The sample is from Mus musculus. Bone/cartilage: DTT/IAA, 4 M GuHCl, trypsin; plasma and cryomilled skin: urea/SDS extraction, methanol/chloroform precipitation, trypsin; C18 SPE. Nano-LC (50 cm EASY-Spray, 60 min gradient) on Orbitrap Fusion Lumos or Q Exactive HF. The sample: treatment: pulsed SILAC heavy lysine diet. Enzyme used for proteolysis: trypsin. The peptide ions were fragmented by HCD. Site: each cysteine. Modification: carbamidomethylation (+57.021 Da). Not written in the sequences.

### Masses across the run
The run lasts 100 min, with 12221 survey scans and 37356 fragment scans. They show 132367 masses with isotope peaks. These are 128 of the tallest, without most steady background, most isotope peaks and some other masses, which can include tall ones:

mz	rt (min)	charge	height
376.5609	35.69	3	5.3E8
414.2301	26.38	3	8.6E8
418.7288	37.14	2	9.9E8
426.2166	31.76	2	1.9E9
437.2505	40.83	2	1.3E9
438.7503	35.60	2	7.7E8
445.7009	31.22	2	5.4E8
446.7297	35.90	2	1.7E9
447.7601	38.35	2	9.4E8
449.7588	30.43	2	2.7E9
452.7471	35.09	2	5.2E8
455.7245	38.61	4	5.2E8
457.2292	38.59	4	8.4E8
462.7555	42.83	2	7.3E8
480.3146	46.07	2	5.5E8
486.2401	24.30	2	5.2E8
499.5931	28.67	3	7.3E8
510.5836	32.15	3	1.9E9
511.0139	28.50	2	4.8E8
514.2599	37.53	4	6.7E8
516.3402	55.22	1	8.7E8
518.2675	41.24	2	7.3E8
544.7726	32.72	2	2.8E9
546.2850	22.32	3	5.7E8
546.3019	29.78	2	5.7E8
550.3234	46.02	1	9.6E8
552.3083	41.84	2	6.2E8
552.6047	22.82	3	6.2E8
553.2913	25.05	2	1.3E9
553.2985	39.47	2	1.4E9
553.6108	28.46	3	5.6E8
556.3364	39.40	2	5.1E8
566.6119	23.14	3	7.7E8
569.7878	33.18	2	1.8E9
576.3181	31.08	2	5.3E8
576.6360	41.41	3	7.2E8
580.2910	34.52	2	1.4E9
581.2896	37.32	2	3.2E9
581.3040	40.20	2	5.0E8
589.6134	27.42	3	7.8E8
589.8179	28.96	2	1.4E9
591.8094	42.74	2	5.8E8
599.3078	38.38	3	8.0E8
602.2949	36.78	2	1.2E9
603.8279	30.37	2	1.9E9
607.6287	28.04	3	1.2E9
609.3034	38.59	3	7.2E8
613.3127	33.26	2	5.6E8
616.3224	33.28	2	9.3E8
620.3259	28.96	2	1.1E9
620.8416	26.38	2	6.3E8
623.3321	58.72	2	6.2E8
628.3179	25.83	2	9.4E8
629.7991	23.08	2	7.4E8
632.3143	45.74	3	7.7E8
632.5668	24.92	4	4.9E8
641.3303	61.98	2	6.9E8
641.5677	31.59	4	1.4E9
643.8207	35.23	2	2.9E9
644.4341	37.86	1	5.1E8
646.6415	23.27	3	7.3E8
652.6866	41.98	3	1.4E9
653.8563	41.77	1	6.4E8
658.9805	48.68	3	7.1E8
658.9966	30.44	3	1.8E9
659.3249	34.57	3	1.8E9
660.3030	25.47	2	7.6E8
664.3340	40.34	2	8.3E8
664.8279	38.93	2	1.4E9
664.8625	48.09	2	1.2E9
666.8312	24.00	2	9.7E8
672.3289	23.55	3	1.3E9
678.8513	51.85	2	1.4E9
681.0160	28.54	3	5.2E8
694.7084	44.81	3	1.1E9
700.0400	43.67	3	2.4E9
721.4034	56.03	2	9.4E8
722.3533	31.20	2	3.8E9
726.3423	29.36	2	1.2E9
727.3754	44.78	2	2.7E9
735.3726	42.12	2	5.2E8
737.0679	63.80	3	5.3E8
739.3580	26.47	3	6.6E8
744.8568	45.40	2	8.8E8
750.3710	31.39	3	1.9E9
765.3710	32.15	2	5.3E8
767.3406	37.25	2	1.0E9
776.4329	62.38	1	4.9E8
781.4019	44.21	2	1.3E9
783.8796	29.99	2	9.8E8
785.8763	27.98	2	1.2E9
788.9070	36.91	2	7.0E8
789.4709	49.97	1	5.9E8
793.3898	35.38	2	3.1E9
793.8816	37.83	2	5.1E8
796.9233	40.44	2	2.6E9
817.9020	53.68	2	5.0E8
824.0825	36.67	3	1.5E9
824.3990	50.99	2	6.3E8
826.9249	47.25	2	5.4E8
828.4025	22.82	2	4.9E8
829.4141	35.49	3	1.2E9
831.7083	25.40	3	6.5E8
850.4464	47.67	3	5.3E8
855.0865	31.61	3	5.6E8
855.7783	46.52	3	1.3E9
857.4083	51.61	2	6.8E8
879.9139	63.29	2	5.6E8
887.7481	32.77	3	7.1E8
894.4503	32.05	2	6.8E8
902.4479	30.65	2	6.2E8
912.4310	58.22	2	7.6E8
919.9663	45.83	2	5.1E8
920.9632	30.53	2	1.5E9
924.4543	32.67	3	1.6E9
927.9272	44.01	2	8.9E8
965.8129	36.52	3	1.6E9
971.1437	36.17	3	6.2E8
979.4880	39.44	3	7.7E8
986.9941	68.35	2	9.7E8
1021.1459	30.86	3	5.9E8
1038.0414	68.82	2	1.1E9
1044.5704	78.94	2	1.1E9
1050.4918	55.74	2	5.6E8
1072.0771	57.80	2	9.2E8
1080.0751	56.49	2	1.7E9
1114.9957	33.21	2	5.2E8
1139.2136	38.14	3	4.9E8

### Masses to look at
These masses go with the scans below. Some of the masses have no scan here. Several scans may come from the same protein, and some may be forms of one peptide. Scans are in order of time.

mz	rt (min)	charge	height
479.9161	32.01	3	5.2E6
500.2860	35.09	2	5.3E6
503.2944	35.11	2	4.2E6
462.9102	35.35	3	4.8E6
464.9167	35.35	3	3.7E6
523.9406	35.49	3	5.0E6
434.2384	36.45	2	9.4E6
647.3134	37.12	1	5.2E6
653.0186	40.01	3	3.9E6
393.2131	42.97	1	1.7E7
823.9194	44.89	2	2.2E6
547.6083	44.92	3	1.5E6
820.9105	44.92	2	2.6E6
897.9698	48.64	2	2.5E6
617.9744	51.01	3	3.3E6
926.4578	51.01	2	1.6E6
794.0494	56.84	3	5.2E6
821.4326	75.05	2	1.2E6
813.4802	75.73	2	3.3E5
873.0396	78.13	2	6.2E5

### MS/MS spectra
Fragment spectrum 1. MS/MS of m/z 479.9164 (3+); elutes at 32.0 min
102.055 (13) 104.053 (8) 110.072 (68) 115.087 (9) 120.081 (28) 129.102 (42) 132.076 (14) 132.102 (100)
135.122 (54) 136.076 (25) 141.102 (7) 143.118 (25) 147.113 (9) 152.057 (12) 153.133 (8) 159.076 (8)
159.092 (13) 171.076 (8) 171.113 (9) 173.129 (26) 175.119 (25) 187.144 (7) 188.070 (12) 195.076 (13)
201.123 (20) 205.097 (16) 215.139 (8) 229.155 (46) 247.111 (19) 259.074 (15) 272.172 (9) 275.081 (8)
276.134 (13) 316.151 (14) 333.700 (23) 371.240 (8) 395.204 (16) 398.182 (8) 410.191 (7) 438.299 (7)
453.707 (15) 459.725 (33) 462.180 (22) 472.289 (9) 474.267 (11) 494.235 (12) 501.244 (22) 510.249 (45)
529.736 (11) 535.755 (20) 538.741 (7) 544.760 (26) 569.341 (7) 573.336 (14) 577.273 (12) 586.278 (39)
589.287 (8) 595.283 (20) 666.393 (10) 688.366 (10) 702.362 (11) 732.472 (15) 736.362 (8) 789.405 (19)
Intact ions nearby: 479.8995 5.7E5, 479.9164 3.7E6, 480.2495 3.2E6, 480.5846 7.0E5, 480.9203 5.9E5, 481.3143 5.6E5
Proposed peptide: LSGGHSLHETSTVL
Conf.: low
From: Filamin-C (Flnc, Q8VHX6), if the peptide is right
Fragment assignments: 102.055 (E immonium), 110.072 (H immonium), 132.102 (y1), 173.129 (a2), 201.123 (b2), 395.204 (b8++), 459.725 (b9++), 501.244 (b10-H2O++), 510.249 (b10++), 544.760 (b11-H2O++), 595.283 (b12-H2O++), 789.405 (b8)

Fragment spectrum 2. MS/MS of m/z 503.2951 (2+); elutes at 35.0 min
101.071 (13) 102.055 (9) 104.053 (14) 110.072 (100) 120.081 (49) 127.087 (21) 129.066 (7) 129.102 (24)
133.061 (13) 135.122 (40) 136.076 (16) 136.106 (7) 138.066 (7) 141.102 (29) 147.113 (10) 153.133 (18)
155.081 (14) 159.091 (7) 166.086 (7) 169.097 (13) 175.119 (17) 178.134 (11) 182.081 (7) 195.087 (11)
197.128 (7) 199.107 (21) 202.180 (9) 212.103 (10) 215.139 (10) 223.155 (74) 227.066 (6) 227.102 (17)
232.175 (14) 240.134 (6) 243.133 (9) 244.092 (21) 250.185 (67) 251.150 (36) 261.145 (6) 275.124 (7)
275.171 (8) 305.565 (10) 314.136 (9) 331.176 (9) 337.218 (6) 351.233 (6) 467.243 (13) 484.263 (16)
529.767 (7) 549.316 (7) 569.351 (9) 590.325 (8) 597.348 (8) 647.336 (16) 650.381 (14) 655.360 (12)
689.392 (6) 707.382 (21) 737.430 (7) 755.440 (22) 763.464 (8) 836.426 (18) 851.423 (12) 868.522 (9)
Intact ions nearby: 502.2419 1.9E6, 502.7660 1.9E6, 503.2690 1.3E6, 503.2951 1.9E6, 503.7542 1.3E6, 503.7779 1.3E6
Proposed peptide: HIGISFTPK[Label:13C(6)]
Conf.: high
From: Filamin-C (Flnc, Q8VHX6)
Fragment assignments: 110.072 (H immonium), 120.081 (F immonium), 135.122 (y1-H2O), 136.106 (y1-NH3), 153.133 (y1), 223.155 (a2), 232.175 (y2-H2O), 250.185 (y2), 251.150 (b2), 351.233 (y3), 655.360 (b6), 737.430 (y7-H2O), 755.440 (y7), 868.522 (y8)

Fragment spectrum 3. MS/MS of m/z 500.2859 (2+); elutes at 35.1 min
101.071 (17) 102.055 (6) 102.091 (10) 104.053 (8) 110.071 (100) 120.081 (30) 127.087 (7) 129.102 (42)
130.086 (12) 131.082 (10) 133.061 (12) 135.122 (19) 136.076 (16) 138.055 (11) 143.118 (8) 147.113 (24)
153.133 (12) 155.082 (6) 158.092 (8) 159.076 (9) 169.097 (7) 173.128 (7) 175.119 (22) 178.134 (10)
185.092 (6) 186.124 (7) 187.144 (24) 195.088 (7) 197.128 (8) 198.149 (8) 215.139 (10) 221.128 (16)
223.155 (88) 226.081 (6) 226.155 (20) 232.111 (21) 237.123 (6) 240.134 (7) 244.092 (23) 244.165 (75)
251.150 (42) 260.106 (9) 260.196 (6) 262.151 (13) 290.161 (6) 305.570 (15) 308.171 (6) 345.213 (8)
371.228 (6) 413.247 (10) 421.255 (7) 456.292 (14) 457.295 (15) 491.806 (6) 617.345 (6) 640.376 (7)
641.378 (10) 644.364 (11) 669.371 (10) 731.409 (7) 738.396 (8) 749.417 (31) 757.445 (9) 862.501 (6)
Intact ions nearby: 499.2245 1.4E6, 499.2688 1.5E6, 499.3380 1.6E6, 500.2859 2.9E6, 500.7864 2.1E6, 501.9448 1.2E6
Relative to scan 2, this peptide measures about 6.02 Da lighter. Shared peaks include that scan's b2. Shifted by that mass: scan 2's y1 to 147.113, y2 to 244.165, y3 to 345.213, y7 to 749.417, y8 to 862.501.
Proposed peptide: HIGISFTPK
Conf.: high
From: Filamin-C (Flnc, Q8VHX6)
Fragment assignments: 110.071 (H immonium), 120.081 (F immonium), 129.102 (y1-H2O), 130.086 (y1-NH3), 147.113 (y1), 223.155 (a2), 226.155 (y2-H2O), 244.165 (y2), 251.150 (b2), 290.161 (y5++), 308.171 (b3), 345.213 (y3), 371.228 (IGIS internal), 421.255 (b4), 731.409 (y7-H2O), 738.396 (b7-H2O), 749.417 (y7), 862.501 (y8)

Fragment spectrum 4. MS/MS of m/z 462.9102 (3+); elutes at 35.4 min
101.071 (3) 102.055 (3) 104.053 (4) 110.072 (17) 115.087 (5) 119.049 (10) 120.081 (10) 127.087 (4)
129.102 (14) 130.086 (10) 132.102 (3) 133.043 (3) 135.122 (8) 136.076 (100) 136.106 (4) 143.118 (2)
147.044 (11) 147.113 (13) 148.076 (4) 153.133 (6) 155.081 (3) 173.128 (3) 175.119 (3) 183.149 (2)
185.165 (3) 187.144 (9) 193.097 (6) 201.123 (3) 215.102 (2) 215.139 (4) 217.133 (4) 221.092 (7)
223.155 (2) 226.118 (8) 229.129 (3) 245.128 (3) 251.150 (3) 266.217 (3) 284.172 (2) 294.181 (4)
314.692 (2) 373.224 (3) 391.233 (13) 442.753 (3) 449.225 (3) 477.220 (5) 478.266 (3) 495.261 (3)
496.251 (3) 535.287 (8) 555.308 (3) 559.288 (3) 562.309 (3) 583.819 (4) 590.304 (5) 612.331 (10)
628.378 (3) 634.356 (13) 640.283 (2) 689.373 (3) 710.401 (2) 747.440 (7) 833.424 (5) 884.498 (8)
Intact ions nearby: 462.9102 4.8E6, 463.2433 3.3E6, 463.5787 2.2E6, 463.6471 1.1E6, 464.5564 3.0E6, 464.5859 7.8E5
Proposed peptide: YGGPQHIVGSPFK
Conf.: high
From: Filamin-C (Flnc, Q8VHX6)
Fragment assignments: 101.071 (Q immonium), 110.072 (H immonium), 120.081 (F immonium), 127.087 (GP-CO internal), 129.102 (y1-H2O), 130.086 (y1-NH3), 136.076 (Y immonium), 147.113 (y1), 155.081 (GP internal), 193.097 (a2), 217.133 (PF-CO internal), 221.092 (b2), 223.155 (HI-CO internal), 226.118 (PQ internal), 245.128 (PF internal), 251.150 (HI internal), 294.181 (y2), 373.224 (y3-H2O), 391.233 (y3), 442.753 (y8++), 478.266 (y4), 535.287 (y5), 555.308 (y10++), 583.819 (y11++), 612.331 (y12++), 634.356 (y6), 640.283 (b6), 747.440 (y7), 884.498 (y8)

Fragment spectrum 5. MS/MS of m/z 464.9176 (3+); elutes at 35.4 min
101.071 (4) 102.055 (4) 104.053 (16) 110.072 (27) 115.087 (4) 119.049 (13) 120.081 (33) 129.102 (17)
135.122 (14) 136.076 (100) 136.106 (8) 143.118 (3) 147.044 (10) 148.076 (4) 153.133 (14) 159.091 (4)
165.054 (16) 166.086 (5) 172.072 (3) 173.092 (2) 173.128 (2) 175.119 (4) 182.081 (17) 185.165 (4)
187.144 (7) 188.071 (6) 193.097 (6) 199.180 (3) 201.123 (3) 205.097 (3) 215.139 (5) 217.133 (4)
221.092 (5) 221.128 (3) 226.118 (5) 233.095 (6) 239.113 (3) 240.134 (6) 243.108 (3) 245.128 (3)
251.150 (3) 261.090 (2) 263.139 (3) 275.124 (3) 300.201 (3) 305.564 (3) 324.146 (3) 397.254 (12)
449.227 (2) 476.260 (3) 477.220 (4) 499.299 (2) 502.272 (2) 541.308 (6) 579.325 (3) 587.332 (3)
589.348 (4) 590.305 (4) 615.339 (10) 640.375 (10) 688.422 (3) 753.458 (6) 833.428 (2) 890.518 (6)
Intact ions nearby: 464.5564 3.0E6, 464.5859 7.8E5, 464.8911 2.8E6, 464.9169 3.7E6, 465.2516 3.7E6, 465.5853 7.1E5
Against scan 4, the neutral mass is about 6.02 Da heavier. Recurring here: scan 4's b2. Shifted by that mass: scan 4's y1 to 153.133, y2 to 300.201, y3 to 397.254, y5 to 541.308, y6 to 640.375.
Proposed peptide: YGGPQHIVGSPFK[Label:13C(6)]
Conf.: high
From: Filamin-C (Flnc, Q8VHX6)
Fragment assignments: 101.071 (Q immonium), 110.072 (H immonium), 120.081 (F immonium), 135.122 (y1-H2O), 136.076 (Y immonium), 136.106 (y1-NH3), 153.133 (y1), 193.097 (a2), 217.133 (PF-CO internal), 221.092 (b2), 226.118 (PQ internal), 245.128 (PF internal), 251.150 (HI internal), 300.201 (y2), 397.254 (y3), 476.260 (PQHI internal), 541.308 (y5), 615.339 (y12++), 640.375 (y6), 753.458 (y7), 890.518 (y8)

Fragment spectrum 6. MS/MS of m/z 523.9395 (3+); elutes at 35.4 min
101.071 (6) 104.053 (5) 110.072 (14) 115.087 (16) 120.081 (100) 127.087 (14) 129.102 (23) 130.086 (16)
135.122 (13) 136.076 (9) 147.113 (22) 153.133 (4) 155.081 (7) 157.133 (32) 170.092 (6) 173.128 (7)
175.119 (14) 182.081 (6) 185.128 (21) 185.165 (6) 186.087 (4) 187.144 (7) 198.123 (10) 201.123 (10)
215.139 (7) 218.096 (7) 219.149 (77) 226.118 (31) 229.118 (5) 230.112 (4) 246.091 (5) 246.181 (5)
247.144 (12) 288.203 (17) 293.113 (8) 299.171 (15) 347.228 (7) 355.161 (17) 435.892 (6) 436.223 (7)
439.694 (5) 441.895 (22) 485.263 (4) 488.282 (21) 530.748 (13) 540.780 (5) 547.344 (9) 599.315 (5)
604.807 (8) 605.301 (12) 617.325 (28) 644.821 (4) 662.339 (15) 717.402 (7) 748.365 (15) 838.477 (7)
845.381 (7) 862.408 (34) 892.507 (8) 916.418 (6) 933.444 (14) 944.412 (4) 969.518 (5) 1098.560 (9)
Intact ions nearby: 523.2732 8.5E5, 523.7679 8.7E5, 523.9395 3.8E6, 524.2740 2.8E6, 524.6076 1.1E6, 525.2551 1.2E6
Proposed peptide: FVPQEMGPHTVTVK
Conf.: high
From: Filamin-C (Flnc, Q8VHX6)
Fragment assignments: 101.071 (Q immonium), 104.053 (M immonium), 110.072 (H immonium), 120.081 (F immonium), 129.102 (y1-H2O), 130.086 (y1-NH3), 147.113 (y1), 215.139 (y4-NH3++), 219.149 (a2), 246.181 (y2), 247.144 (b2), 347.228 (y3), 355.161 (PQE internal), 441.895 (y12+++), 485.263 (y9++), 540.780 (y10-H2O++), 547.344 (y5), 604.807 (y11-H2O++), 605.301 (y11-NH3++), 662.339 (y12++), 838.477 (y8), 969.518 (y9), 1098.560 (y10)

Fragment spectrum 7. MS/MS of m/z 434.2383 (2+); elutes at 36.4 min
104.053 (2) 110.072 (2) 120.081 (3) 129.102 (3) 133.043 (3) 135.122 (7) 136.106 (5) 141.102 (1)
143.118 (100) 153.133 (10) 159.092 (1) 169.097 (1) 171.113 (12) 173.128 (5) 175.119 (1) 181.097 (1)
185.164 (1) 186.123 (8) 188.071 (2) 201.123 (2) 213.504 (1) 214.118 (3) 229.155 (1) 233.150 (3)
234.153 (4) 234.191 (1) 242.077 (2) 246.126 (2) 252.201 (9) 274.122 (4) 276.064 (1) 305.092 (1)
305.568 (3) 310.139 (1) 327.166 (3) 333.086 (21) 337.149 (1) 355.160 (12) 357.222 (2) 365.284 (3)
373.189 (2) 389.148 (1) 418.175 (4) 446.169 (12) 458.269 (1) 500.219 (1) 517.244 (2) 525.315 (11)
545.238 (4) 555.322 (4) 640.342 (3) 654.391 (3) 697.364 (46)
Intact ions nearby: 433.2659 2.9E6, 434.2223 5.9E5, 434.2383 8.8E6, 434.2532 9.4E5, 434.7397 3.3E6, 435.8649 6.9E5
Proposed peptide: GLGDCLVK[Label:13C(6)]
Conf.: high
From: ADP/ATP translocase 2 (Slc25a5, P51881)
Fragment assignments: 133.043 (C(cam) immonium), 135.122 (y1-H2O), 136.106 (y1-NH3), 143.118 (a2), 153.133 (y1), 171.113 (b2), 234.191 (y2-H2O), 246.126 (CL-CO internal), 252.201 (y2), 274.122 (CL internal), 276.064 (DC internal), 333.086 (GDC internal), 365.284 (y3), 373.189 (CLV internal), 389.148 (DCL internal), 446.169 (LGDC internal), 525.315 (y4), 640.342 (y5), 697.364 (y6)

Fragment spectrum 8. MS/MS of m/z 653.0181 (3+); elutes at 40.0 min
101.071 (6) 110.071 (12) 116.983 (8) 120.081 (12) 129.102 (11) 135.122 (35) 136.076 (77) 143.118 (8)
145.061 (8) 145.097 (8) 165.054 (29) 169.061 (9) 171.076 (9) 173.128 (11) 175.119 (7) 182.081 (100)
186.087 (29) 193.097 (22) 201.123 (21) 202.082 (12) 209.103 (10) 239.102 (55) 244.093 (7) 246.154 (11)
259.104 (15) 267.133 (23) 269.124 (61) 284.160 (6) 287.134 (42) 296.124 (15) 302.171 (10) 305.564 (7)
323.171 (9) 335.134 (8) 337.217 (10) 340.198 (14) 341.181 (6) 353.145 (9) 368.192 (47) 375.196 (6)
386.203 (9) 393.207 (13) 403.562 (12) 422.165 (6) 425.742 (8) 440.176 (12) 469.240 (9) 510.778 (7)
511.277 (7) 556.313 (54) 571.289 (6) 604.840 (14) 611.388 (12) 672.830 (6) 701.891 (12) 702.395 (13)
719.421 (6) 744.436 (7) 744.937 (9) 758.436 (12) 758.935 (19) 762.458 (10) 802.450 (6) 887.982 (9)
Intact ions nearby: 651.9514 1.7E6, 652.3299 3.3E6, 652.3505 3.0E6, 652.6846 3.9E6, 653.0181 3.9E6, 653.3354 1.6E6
Proposed peptide: none found

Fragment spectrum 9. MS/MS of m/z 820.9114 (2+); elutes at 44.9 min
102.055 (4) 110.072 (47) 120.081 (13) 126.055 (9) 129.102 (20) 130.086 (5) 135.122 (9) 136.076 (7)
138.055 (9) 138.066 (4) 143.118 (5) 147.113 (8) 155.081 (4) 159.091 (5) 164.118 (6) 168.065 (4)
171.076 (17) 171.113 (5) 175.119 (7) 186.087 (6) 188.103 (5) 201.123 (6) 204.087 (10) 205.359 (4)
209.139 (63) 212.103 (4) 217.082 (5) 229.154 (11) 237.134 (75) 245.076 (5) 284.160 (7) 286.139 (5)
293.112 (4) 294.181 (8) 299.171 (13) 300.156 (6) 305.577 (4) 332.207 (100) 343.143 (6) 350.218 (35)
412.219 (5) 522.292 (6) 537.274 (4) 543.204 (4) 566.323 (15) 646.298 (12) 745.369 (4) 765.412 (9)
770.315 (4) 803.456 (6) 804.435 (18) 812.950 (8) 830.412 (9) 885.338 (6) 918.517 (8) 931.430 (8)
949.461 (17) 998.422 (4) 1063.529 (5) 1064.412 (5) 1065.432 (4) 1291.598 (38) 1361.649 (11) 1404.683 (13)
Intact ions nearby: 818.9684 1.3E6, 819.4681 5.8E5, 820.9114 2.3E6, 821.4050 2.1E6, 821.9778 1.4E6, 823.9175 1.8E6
Proposed peptide: HVIPMNPNTDDLFK
Conf.: fairly high
From: Plastin-3 (Pls3, Q99K51)
Fragment assignments: 110.072 (H immonium), 120.081 (F immonium), 129.102 (y1-H2O), 130.086 (y1-NH3), 147.113 (y1), 209.139 (a2), 212.103 (NP internal), 217.082 (TD internal), 237.134 (b2), 294.181 (y2), 332.207 (b3-H2O), 343.143 (PMN internal), 350.218 (b3), 522.292 (y4), 543.204 (PNTDD internal), 646.298 (y11++), 949.461 (y8), 1291.598 (y11), 1404.683 (y12)

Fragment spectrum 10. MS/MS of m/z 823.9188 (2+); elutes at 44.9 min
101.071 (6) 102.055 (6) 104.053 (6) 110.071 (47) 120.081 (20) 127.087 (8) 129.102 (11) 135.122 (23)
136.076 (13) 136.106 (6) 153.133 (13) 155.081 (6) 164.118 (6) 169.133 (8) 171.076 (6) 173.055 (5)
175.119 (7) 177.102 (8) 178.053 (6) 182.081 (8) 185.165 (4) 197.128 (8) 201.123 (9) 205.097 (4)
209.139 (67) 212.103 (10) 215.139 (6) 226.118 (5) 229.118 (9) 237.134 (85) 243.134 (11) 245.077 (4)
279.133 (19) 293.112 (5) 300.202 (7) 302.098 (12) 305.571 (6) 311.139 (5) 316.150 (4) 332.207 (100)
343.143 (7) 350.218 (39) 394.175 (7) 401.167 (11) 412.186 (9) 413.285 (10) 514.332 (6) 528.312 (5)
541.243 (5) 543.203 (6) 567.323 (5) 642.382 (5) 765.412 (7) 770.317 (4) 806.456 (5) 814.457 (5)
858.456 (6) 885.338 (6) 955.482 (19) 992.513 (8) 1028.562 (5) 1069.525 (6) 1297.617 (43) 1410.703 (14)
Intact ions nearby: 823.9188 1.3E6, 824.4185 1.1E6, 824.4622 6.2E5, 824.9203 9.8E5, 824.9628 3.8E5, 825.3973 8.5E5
Compared with scan 9, this peptide measures about 6.01 Da heavier. Shared peaks include that scan's b2 and b3. Moved by the same mass: scan 9's y1 to 153.133, y2 to 300.202, y4 to 528.312, y8 to 955.482, y11 to 1297.617.
Proposed peptide: HVIPMNPNTDDLFK[Label:13C(6)]
Conf.: high
From: Plastin-3 (Pls3, Q99K51)
Fragment assignments: 104.053 (M immonium), 110.071 (H immonium), 120.081 (F immonium), 135.122 (y1-H2O), 136.106 (y1-NH3), 153.133 (y1), 201.123 (DL-CO internal), 209.139 (a2), 212.103 (NP internal), 229.118 (DL internal), 237.134 (b2), 300.202 (y2), 332.207 (b3-H2O), 343.143 (PMN internal), 350.218 (b3), 413.285 (y3), 528.312 (y4), 543.203 (PNTDD internal), 955.482 (y8), 1069.525 (y9), 1297.617 (y11), 1410.703 (y12)

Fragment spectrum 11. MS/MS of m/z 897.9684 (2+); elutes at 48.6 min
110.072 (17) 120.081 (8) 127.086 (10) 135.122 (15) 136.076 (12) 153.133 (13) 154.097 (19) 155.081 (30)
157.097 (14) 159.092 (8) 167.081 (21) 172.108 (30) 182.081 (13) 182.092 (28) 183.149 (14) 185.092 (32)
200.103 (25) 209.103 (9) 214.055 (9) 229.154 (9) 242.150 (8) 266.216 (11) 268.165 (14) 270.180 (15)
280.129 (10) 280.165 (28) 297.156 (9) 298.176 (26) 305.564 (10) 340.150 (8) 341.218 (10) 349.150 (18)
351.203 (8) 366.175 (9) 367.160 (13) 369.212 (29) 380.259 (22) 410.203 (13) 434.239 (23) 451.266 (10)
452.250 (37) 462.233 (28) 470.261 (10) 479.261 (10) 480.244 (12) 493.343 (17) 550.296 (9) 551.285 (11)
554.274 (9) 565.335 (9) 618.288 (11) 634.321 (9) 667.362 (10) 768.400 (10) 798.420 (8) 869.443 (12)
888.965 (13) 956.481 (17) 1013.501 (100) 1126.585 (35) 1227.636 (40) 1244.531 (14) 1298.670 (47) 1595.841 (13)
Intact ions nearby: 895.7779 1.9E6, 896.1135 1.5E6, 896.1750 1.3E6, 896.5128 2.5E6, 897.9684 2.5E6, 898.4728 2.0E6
Proposed peptide: QAPSIATIGSTCDLNLK[Label:13C(6)]
Conf.: high
From: Filamin-C (Flnc, Q8VHX6)
Fragment assignments: 135.122 (y1-H2O), 153.133 (y1), 157.097 (PS-CO internal), 167.081 (PS-H2O internal), 172.108 (a2), 182.092 (b2-H2O), 185.092 (PS internal), 200.103 (b2), 266.216 (y2), 280.129 (b3-NH3), 280.165 (PSI-H2O internal), 297.156 (b3), 298.176 (PSI internal), 341.218 (LNL internal), 366.175 (b4-H2O), 367.160 (b4-NH3), 369.212 (APSI internal), 380.259 (y3), 470.261 (PSIAT internal), 479.261 (b5-H2O), 480.244 (b5-NH3), 493.343 (y4), 550.296 (b6-H2O), 551.285 (b6-NH3), 768.400 (y6), 798.420 (y15++), 869.443 (y7), 888.965 (precursor-H2O++), 956.481 (y8), 1013.501 (y9), 1126.585 (y10), 1227.636 (y11), 1298.670 (y12), 1595.841 (y15)

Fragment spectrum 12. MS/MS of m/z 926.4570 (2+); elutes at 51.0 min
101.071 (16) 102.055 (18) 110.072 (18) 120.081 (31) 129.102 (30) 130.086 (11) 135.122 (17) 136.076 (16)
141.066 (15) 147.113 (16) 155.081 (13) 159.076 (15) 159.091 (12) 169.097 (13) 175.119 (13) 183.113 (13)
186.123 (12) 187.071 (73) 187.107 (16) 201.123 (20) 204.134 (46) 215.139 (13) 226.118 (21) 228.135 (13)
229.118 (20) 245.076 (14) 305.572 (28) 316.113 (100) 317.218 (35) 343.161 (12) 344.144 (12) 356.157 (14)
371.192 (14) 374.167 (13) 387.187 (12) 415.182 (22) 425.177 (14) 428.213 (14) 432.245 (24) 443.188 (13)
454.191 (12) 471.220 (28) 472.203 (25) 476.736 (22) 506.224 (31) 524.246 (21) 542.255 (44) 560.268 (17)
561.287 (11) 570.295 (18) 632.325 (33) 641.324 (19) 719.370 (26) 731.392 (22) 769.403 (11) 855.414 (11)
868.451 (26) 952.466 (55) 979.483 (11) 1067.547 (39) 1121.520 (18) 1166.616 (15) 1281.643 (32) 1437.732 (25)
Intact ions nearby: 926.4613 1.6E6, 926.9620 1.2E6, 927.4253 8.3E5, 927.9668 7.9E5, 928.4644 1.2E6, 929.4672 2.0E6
Proposed peptide: ADEVGVDVAQHVAEDLGK
Conf.: high
From: Trifunctional enzyme subunit alpha, mitochondrial (Hadha, Q8BMS1)
Fragment assignments: 101.071 (Q immonium), 102.055 (E immonium), 110.072 (H immonium), 129.102 (y1-H2O), 130.086 (y1-NH3), 147.113 (y1), 159.076 (a2), 186.123 (y2-H2O), 187.071 (b2), 187.107 (y2-NH3), 201.123 (EV-CO internal), 204.134 (y2), 229.118 (EV internal), 245.076 (DE internal), 316.113 (b3), 317.218 (y3), 344.144 (DEV internal), 371.192 (VGVD internal), 387.187 (a4), 415.182 (b4), 432.245 (y4), 454.191 (b5-H2O), 472.203 (b5), 561.287 (y5), 632.325 (y6), 641.324 (y12++), 719.370 (y14++), 731.392 (y7), 868.451 (y8), 979.483 (y9-NH3), 1067.547 (y10), 1121.520 (b11), 1166.616 (y11), 1281.643 (y12), 1437.732 (y14)

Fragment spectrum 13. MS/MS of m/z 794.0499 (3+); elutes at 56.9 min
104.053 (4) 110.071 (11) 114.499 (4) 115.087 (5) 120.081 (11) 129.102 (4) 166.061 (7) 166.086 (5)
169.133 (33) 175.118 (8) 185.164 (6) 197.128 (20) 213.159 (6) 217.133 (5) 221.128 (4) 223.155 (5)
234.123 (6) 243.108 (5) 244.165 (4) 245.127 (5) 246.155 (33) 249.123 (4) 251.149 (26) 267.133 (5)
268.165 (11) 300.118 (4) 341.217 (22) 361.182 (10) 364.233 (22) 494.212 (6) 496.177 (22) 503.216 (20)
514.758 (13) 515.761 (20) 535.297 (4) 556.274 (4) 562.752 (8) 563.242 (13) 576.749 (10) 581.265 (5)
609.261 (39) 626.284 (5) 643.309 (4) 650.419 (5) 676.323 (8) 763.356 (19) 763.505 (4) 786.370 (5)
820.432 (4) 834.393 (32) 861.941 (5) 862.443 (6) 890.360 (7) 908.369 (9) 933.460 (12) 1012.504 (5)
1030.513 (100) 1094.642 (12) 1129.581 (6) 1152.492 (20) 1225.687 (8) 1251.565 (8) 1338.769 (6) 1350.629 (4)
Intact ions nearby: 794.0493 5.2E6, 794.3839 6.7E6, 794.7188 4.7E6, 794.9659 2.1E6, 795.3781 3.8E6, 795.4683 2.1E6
Proposed peptide: NDEHIPDSPFVVPVASLSDDAR
Conf.: high
From: Filamin-C (Flnc, Q8VHX6)
Fragment assignments: 110.071 (H immonium), 120.081 (F immonium), 169.133 (VP-CO internal), 175.118 (y1), 197.128 (VP internal), 217.133 (PF-CO internal), 223.155 (HI-CO internal), 245.127 (PF internal), 246.155 (y2), 251.149 (HI internal), 268.165 (PVA internal), 300.118 (PDS internal), 361.182 (y3), 494.212 (b9-H2O++), 496.177 (b4), 503.216 (b9++), 515.761 (y10++), 563.242 (y5), 576.749 (b10++), 581.265 (a5), 609.261 (b5), 626.284 (b11++), 643.309 (PDSPFV internal), 676.323 (y6), 763.356 (y7), 834.393 (y8), 890.360 (b8-H2O), 908.369 (b8), 933.460 (y9), 1012.504 (y10-H2O), 1030.513 (y10), 1129.581 (y11), 1152.492 (b10), 1251.565 (b11), 1350.629 (b12)

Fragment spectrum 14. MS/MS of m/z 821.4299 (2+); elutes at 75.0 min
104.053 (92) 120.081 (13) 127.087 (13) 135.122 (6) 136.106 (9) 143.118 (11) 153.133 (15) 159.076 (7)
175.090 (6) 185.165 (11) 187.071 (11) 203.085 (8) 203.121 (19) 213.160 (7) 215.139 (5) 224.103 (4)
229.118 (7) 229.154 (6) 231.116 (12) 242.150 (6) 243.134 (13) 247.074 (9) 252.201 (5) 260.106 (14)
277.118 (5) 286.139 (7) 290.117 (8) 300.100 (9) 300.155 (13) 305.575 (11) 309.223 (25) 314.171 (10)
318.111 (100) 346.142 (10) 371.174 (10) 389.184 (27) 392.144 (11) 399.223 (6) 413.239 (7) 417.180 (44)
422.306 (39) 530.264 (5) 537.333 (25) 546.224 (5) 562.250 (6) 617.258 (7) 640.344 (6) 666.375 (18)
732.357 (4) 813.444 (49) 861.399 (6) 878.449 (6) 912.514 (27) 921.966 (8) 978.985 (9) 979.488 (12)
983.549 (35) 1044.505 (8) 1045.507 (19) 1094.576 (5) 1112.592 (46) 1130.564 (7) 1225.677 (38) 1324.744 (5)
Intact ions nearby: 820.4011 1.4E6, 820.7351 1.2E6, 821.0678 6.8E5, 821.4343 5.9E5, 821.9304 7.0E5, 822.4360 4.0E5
Proposed peptide: ADMVIEAVFEDLGVK[Label:13C(6)]
Conf.: high
From: Trifunctional enzyme subunit alpha, mitochondrial (Hadha, Q8BMS1)
Fragment assignments: 104.053 (M immonium), 120.081 (F immonium), 135.122 (y1-H2O), 136.106 (y1-NH3), 153.133 (y1), 159.076 (a2), 185.165 (VI-CO internal), 187.071 (b2), 203.121 (MV-CO internal), 213.160 (VI internal), 215.139 (IE-CO internal), 229.118 (DL internal), 231.116 (MV internal), 243.134 (IE internal), 247.074 (DM internal), 252.201 (y2), 277.118 (FE internal), 286.139 (DLG internal), 290.117 (a3), 300.100 (b3-H2O), 300.155 (EAV internal), 309.223 (y3), 314.171 (IEA internal), 318.111 (b3), 346.142 (DMV internal), 389.184 (a4), 392.144 (FED internal), 413.239 (VIEA internal), 417.180 (b4), 422.306 (y4), 530.264 (b5), 537.333 (y5), 666.375 (y6), 813.444 (y7), 912.514 (y8), 983.549 (y9), 1094.576 (y10-H2O), 1112.592 (y10), 1225.677 (y11), 1324.744 (y12)

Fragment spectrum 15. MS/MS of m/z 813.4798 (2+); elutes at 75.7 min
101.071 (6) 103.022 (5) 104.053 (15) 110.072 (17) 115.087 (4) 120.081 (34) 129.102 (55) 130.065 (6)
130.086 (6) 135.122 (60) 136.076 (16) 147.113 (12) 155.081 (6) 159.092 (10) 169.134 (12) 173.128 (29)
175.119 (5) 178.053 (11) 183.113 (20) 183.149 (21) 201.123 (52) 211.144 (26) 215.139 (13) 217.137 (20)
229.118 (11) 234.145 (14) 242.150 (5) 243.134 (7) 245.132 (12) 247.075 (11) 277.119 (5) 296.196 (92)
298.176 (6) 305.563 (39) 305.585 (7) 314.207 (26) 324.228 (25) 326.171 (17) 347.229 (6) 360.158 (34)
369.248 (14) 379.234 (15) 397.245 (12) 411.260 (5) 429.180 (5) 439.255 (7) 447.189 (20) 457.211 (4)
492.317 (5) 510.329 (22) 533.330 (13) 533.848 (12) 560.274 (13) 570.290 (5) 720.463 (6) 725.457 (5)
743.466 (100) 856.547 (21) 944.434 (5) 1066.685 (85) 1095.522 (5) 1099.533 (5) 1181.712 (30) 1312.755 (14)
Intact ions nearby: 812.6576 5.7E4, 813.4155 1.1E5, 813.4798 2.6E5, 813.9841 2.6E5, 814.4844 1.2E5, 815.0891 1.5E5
Proposed peptide: LSLMDPLLPLSVLSK
Conf.: high
From: Hormone-sensitive lipase (Lipe, P54310)
Fragment assignments: 104.053 (M immonium), 129.102 (y1-H2O), 130.086 (y1-NH3), 147.113 (y1), 173.128 (a2), 183.113 (b2-H2O), 183.149 (PL-CO internal), 201.123 (b2), 211.144 (PL internal), 217.137 (LM-CO internal), 234.145 (y2), 245.132 (LM internal), 247.075 (MD internal), 296.196 (b3-H2O), 298.176 (PLS internal), 314.207 (b3), 324.228 (PLL internal), 326.171 (DPL internal), 347.229 (y3), 360.158 (LMD internal), 397.245 (PLSV internal), 411.260 (LPLS internal), 439.255 (DPLL internal), 447.189 (SLMD internal), 457.211 (LMDP internal), 510.329 (PLSVL internal), 533.330 (y5), 533.848 (y10++), 560.274 (b5), 725.457 (y7-H2O), 743.466 (y7), 856.547 (y8), 1066.685 (y10), 1181.712 (y11), 1312.755 (y12)

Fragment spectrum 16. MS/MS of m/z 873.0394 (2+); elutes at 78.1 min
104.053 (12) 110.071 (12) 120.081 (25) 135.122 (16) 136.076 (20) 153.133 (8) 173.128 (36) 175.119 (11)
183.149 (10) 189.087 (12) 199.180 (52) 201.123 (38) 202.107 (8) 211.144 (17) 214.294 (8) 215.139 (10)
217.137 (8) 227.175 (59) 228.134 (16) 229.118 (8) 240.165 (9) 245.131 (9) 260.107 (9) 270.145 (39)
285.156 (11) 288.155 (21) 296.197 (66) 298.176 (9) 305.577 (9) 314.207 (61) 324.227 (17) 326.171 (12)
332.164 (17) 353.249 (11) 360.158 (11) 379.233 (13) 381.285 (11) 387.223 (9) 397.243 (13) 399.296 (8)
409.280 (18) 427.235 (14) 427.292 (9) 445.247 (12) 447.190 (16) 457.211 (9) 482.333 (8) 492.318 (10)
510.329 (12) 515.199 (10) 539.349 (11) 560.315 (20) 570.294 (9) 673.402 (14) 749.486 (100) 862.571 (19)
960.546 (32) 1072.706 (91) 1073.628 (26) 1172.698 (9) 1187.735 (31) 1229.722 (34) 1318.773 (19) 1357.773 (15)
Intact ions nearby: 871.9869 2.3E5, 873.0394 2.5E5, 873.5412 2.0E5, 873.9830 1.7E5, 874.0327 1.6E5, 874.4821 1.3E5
Proposed peptide: LLSLMDPLLPLSVLSK[Label:13C(6)]
Conf.: fairly high
From: Hormone-sensitive lipase (Lipe, P54310)
Fragment assignments: 104.053 (M immonium), 135.122 (y1-H2O), 153.133 (y1), 173.128 (LS-CO internal), 183.149 (PL-CO internal), 199.180 (a2), 201.123 (LS internal), 211.144 (PL internal), 217.137 (LM-CO internal), 227.175 (b2), 240.165 (y2), 245.131 (LM internal), 296.197 (b3-H2O), 298.176 (PLS internal), 314.207 (b3), 324.227 (PLL internal), 326.171 (DPL internal), 332.164 (SLM internal), 353.249 (y3), 360.158 (LMD internal), 387.223 (SVLS internal), 397.243 (PLSV internal), 399.296 (a4), 409.280 (b4-H2O), 427.292 (b4), 445.247 (LSLM internal), 447.190 (SLMD internal), 457.211 (LMDP internal), 510.329 (PLSVL internal), 539.349 (y5), 749.486 (y7), 862.571 (y8), 1072.706 (y10), 1187.735 (y11), 1318.773 (y12)

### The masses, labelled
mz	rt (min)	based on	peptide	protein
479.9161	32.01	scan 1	LSGGHSLHETSTVL (uncertain)	Flnc, if the peptide is right
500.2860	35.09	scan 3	HIGISFTPK	Flnc
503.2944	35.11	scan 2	HIGISFTPK[Label:13C(6)]	Flnc
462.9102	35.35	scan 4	YGGPQHIVGSPFK	Flnc
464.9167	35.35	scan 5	YGGPQHIVGSPFK[Label:13C(6)]	Flnc
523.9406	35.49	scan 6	FVPQEMGPHTVTVK	Flnc
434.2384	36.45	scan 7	GLGDCLVK[Label:13C(6)]	Slc25a5
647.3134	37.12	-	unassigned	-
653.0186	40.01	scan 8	unassigned	-
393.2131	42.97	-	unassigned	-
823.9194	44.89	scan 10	HVIPMNPNTDDLFK[Label:13C(6)]	Pls3
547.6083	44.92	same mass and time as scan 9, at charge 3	HVIPMNPNTDDLFK	Pls3
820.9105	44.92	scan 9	HVIPMNPNTDDLFK	Pls3
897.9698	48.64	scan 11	QAPSIATIGSTCDLNLK[Label:13C(6)]	Flnc
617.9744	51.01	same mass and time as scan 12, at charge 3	ADEVGVDVAQHVAEDLGK	Hadha
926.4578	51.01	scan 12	ADEVGVDVAQHVAEDLGK	Hadha
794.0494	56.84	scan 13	NDEHIPDSPFVVPVASLSDDAR	Flnc
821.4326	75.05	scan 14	ADMVIEAVFEDLGVK[Label:13C(6)]	Hadha
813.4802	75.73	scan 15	LSLMDPLLPLSVLSK	Lipe
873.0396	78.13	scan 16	LLSLMDPLLPLSVLSK[Label:13C(6)]	Lipe

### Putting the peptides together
- Scans 2, 3, 4, 5, 6, 11 and 13: 5 peptides of Filamin-C (Flnc, Q8VHX6). These scans cover residues 2001-2009, 2144-2160, 2279-2292, 2389-2410 and 2578-2590 of its 2726 residues. Scan 1 may belong here too.
- Scans 12 and 14: 2 peptides of Trifunctional enzyme subunit alpha, mitochondrial (Hadha, Q8BMS1). These scans cover residues 441-455 and 588-605 of its 763 residues.
- Scans 15 and 16: 2 peptides of Hormone-sensitive lipase (Lipe, P54310). These scans cover residues 465-480 of its 759 residues.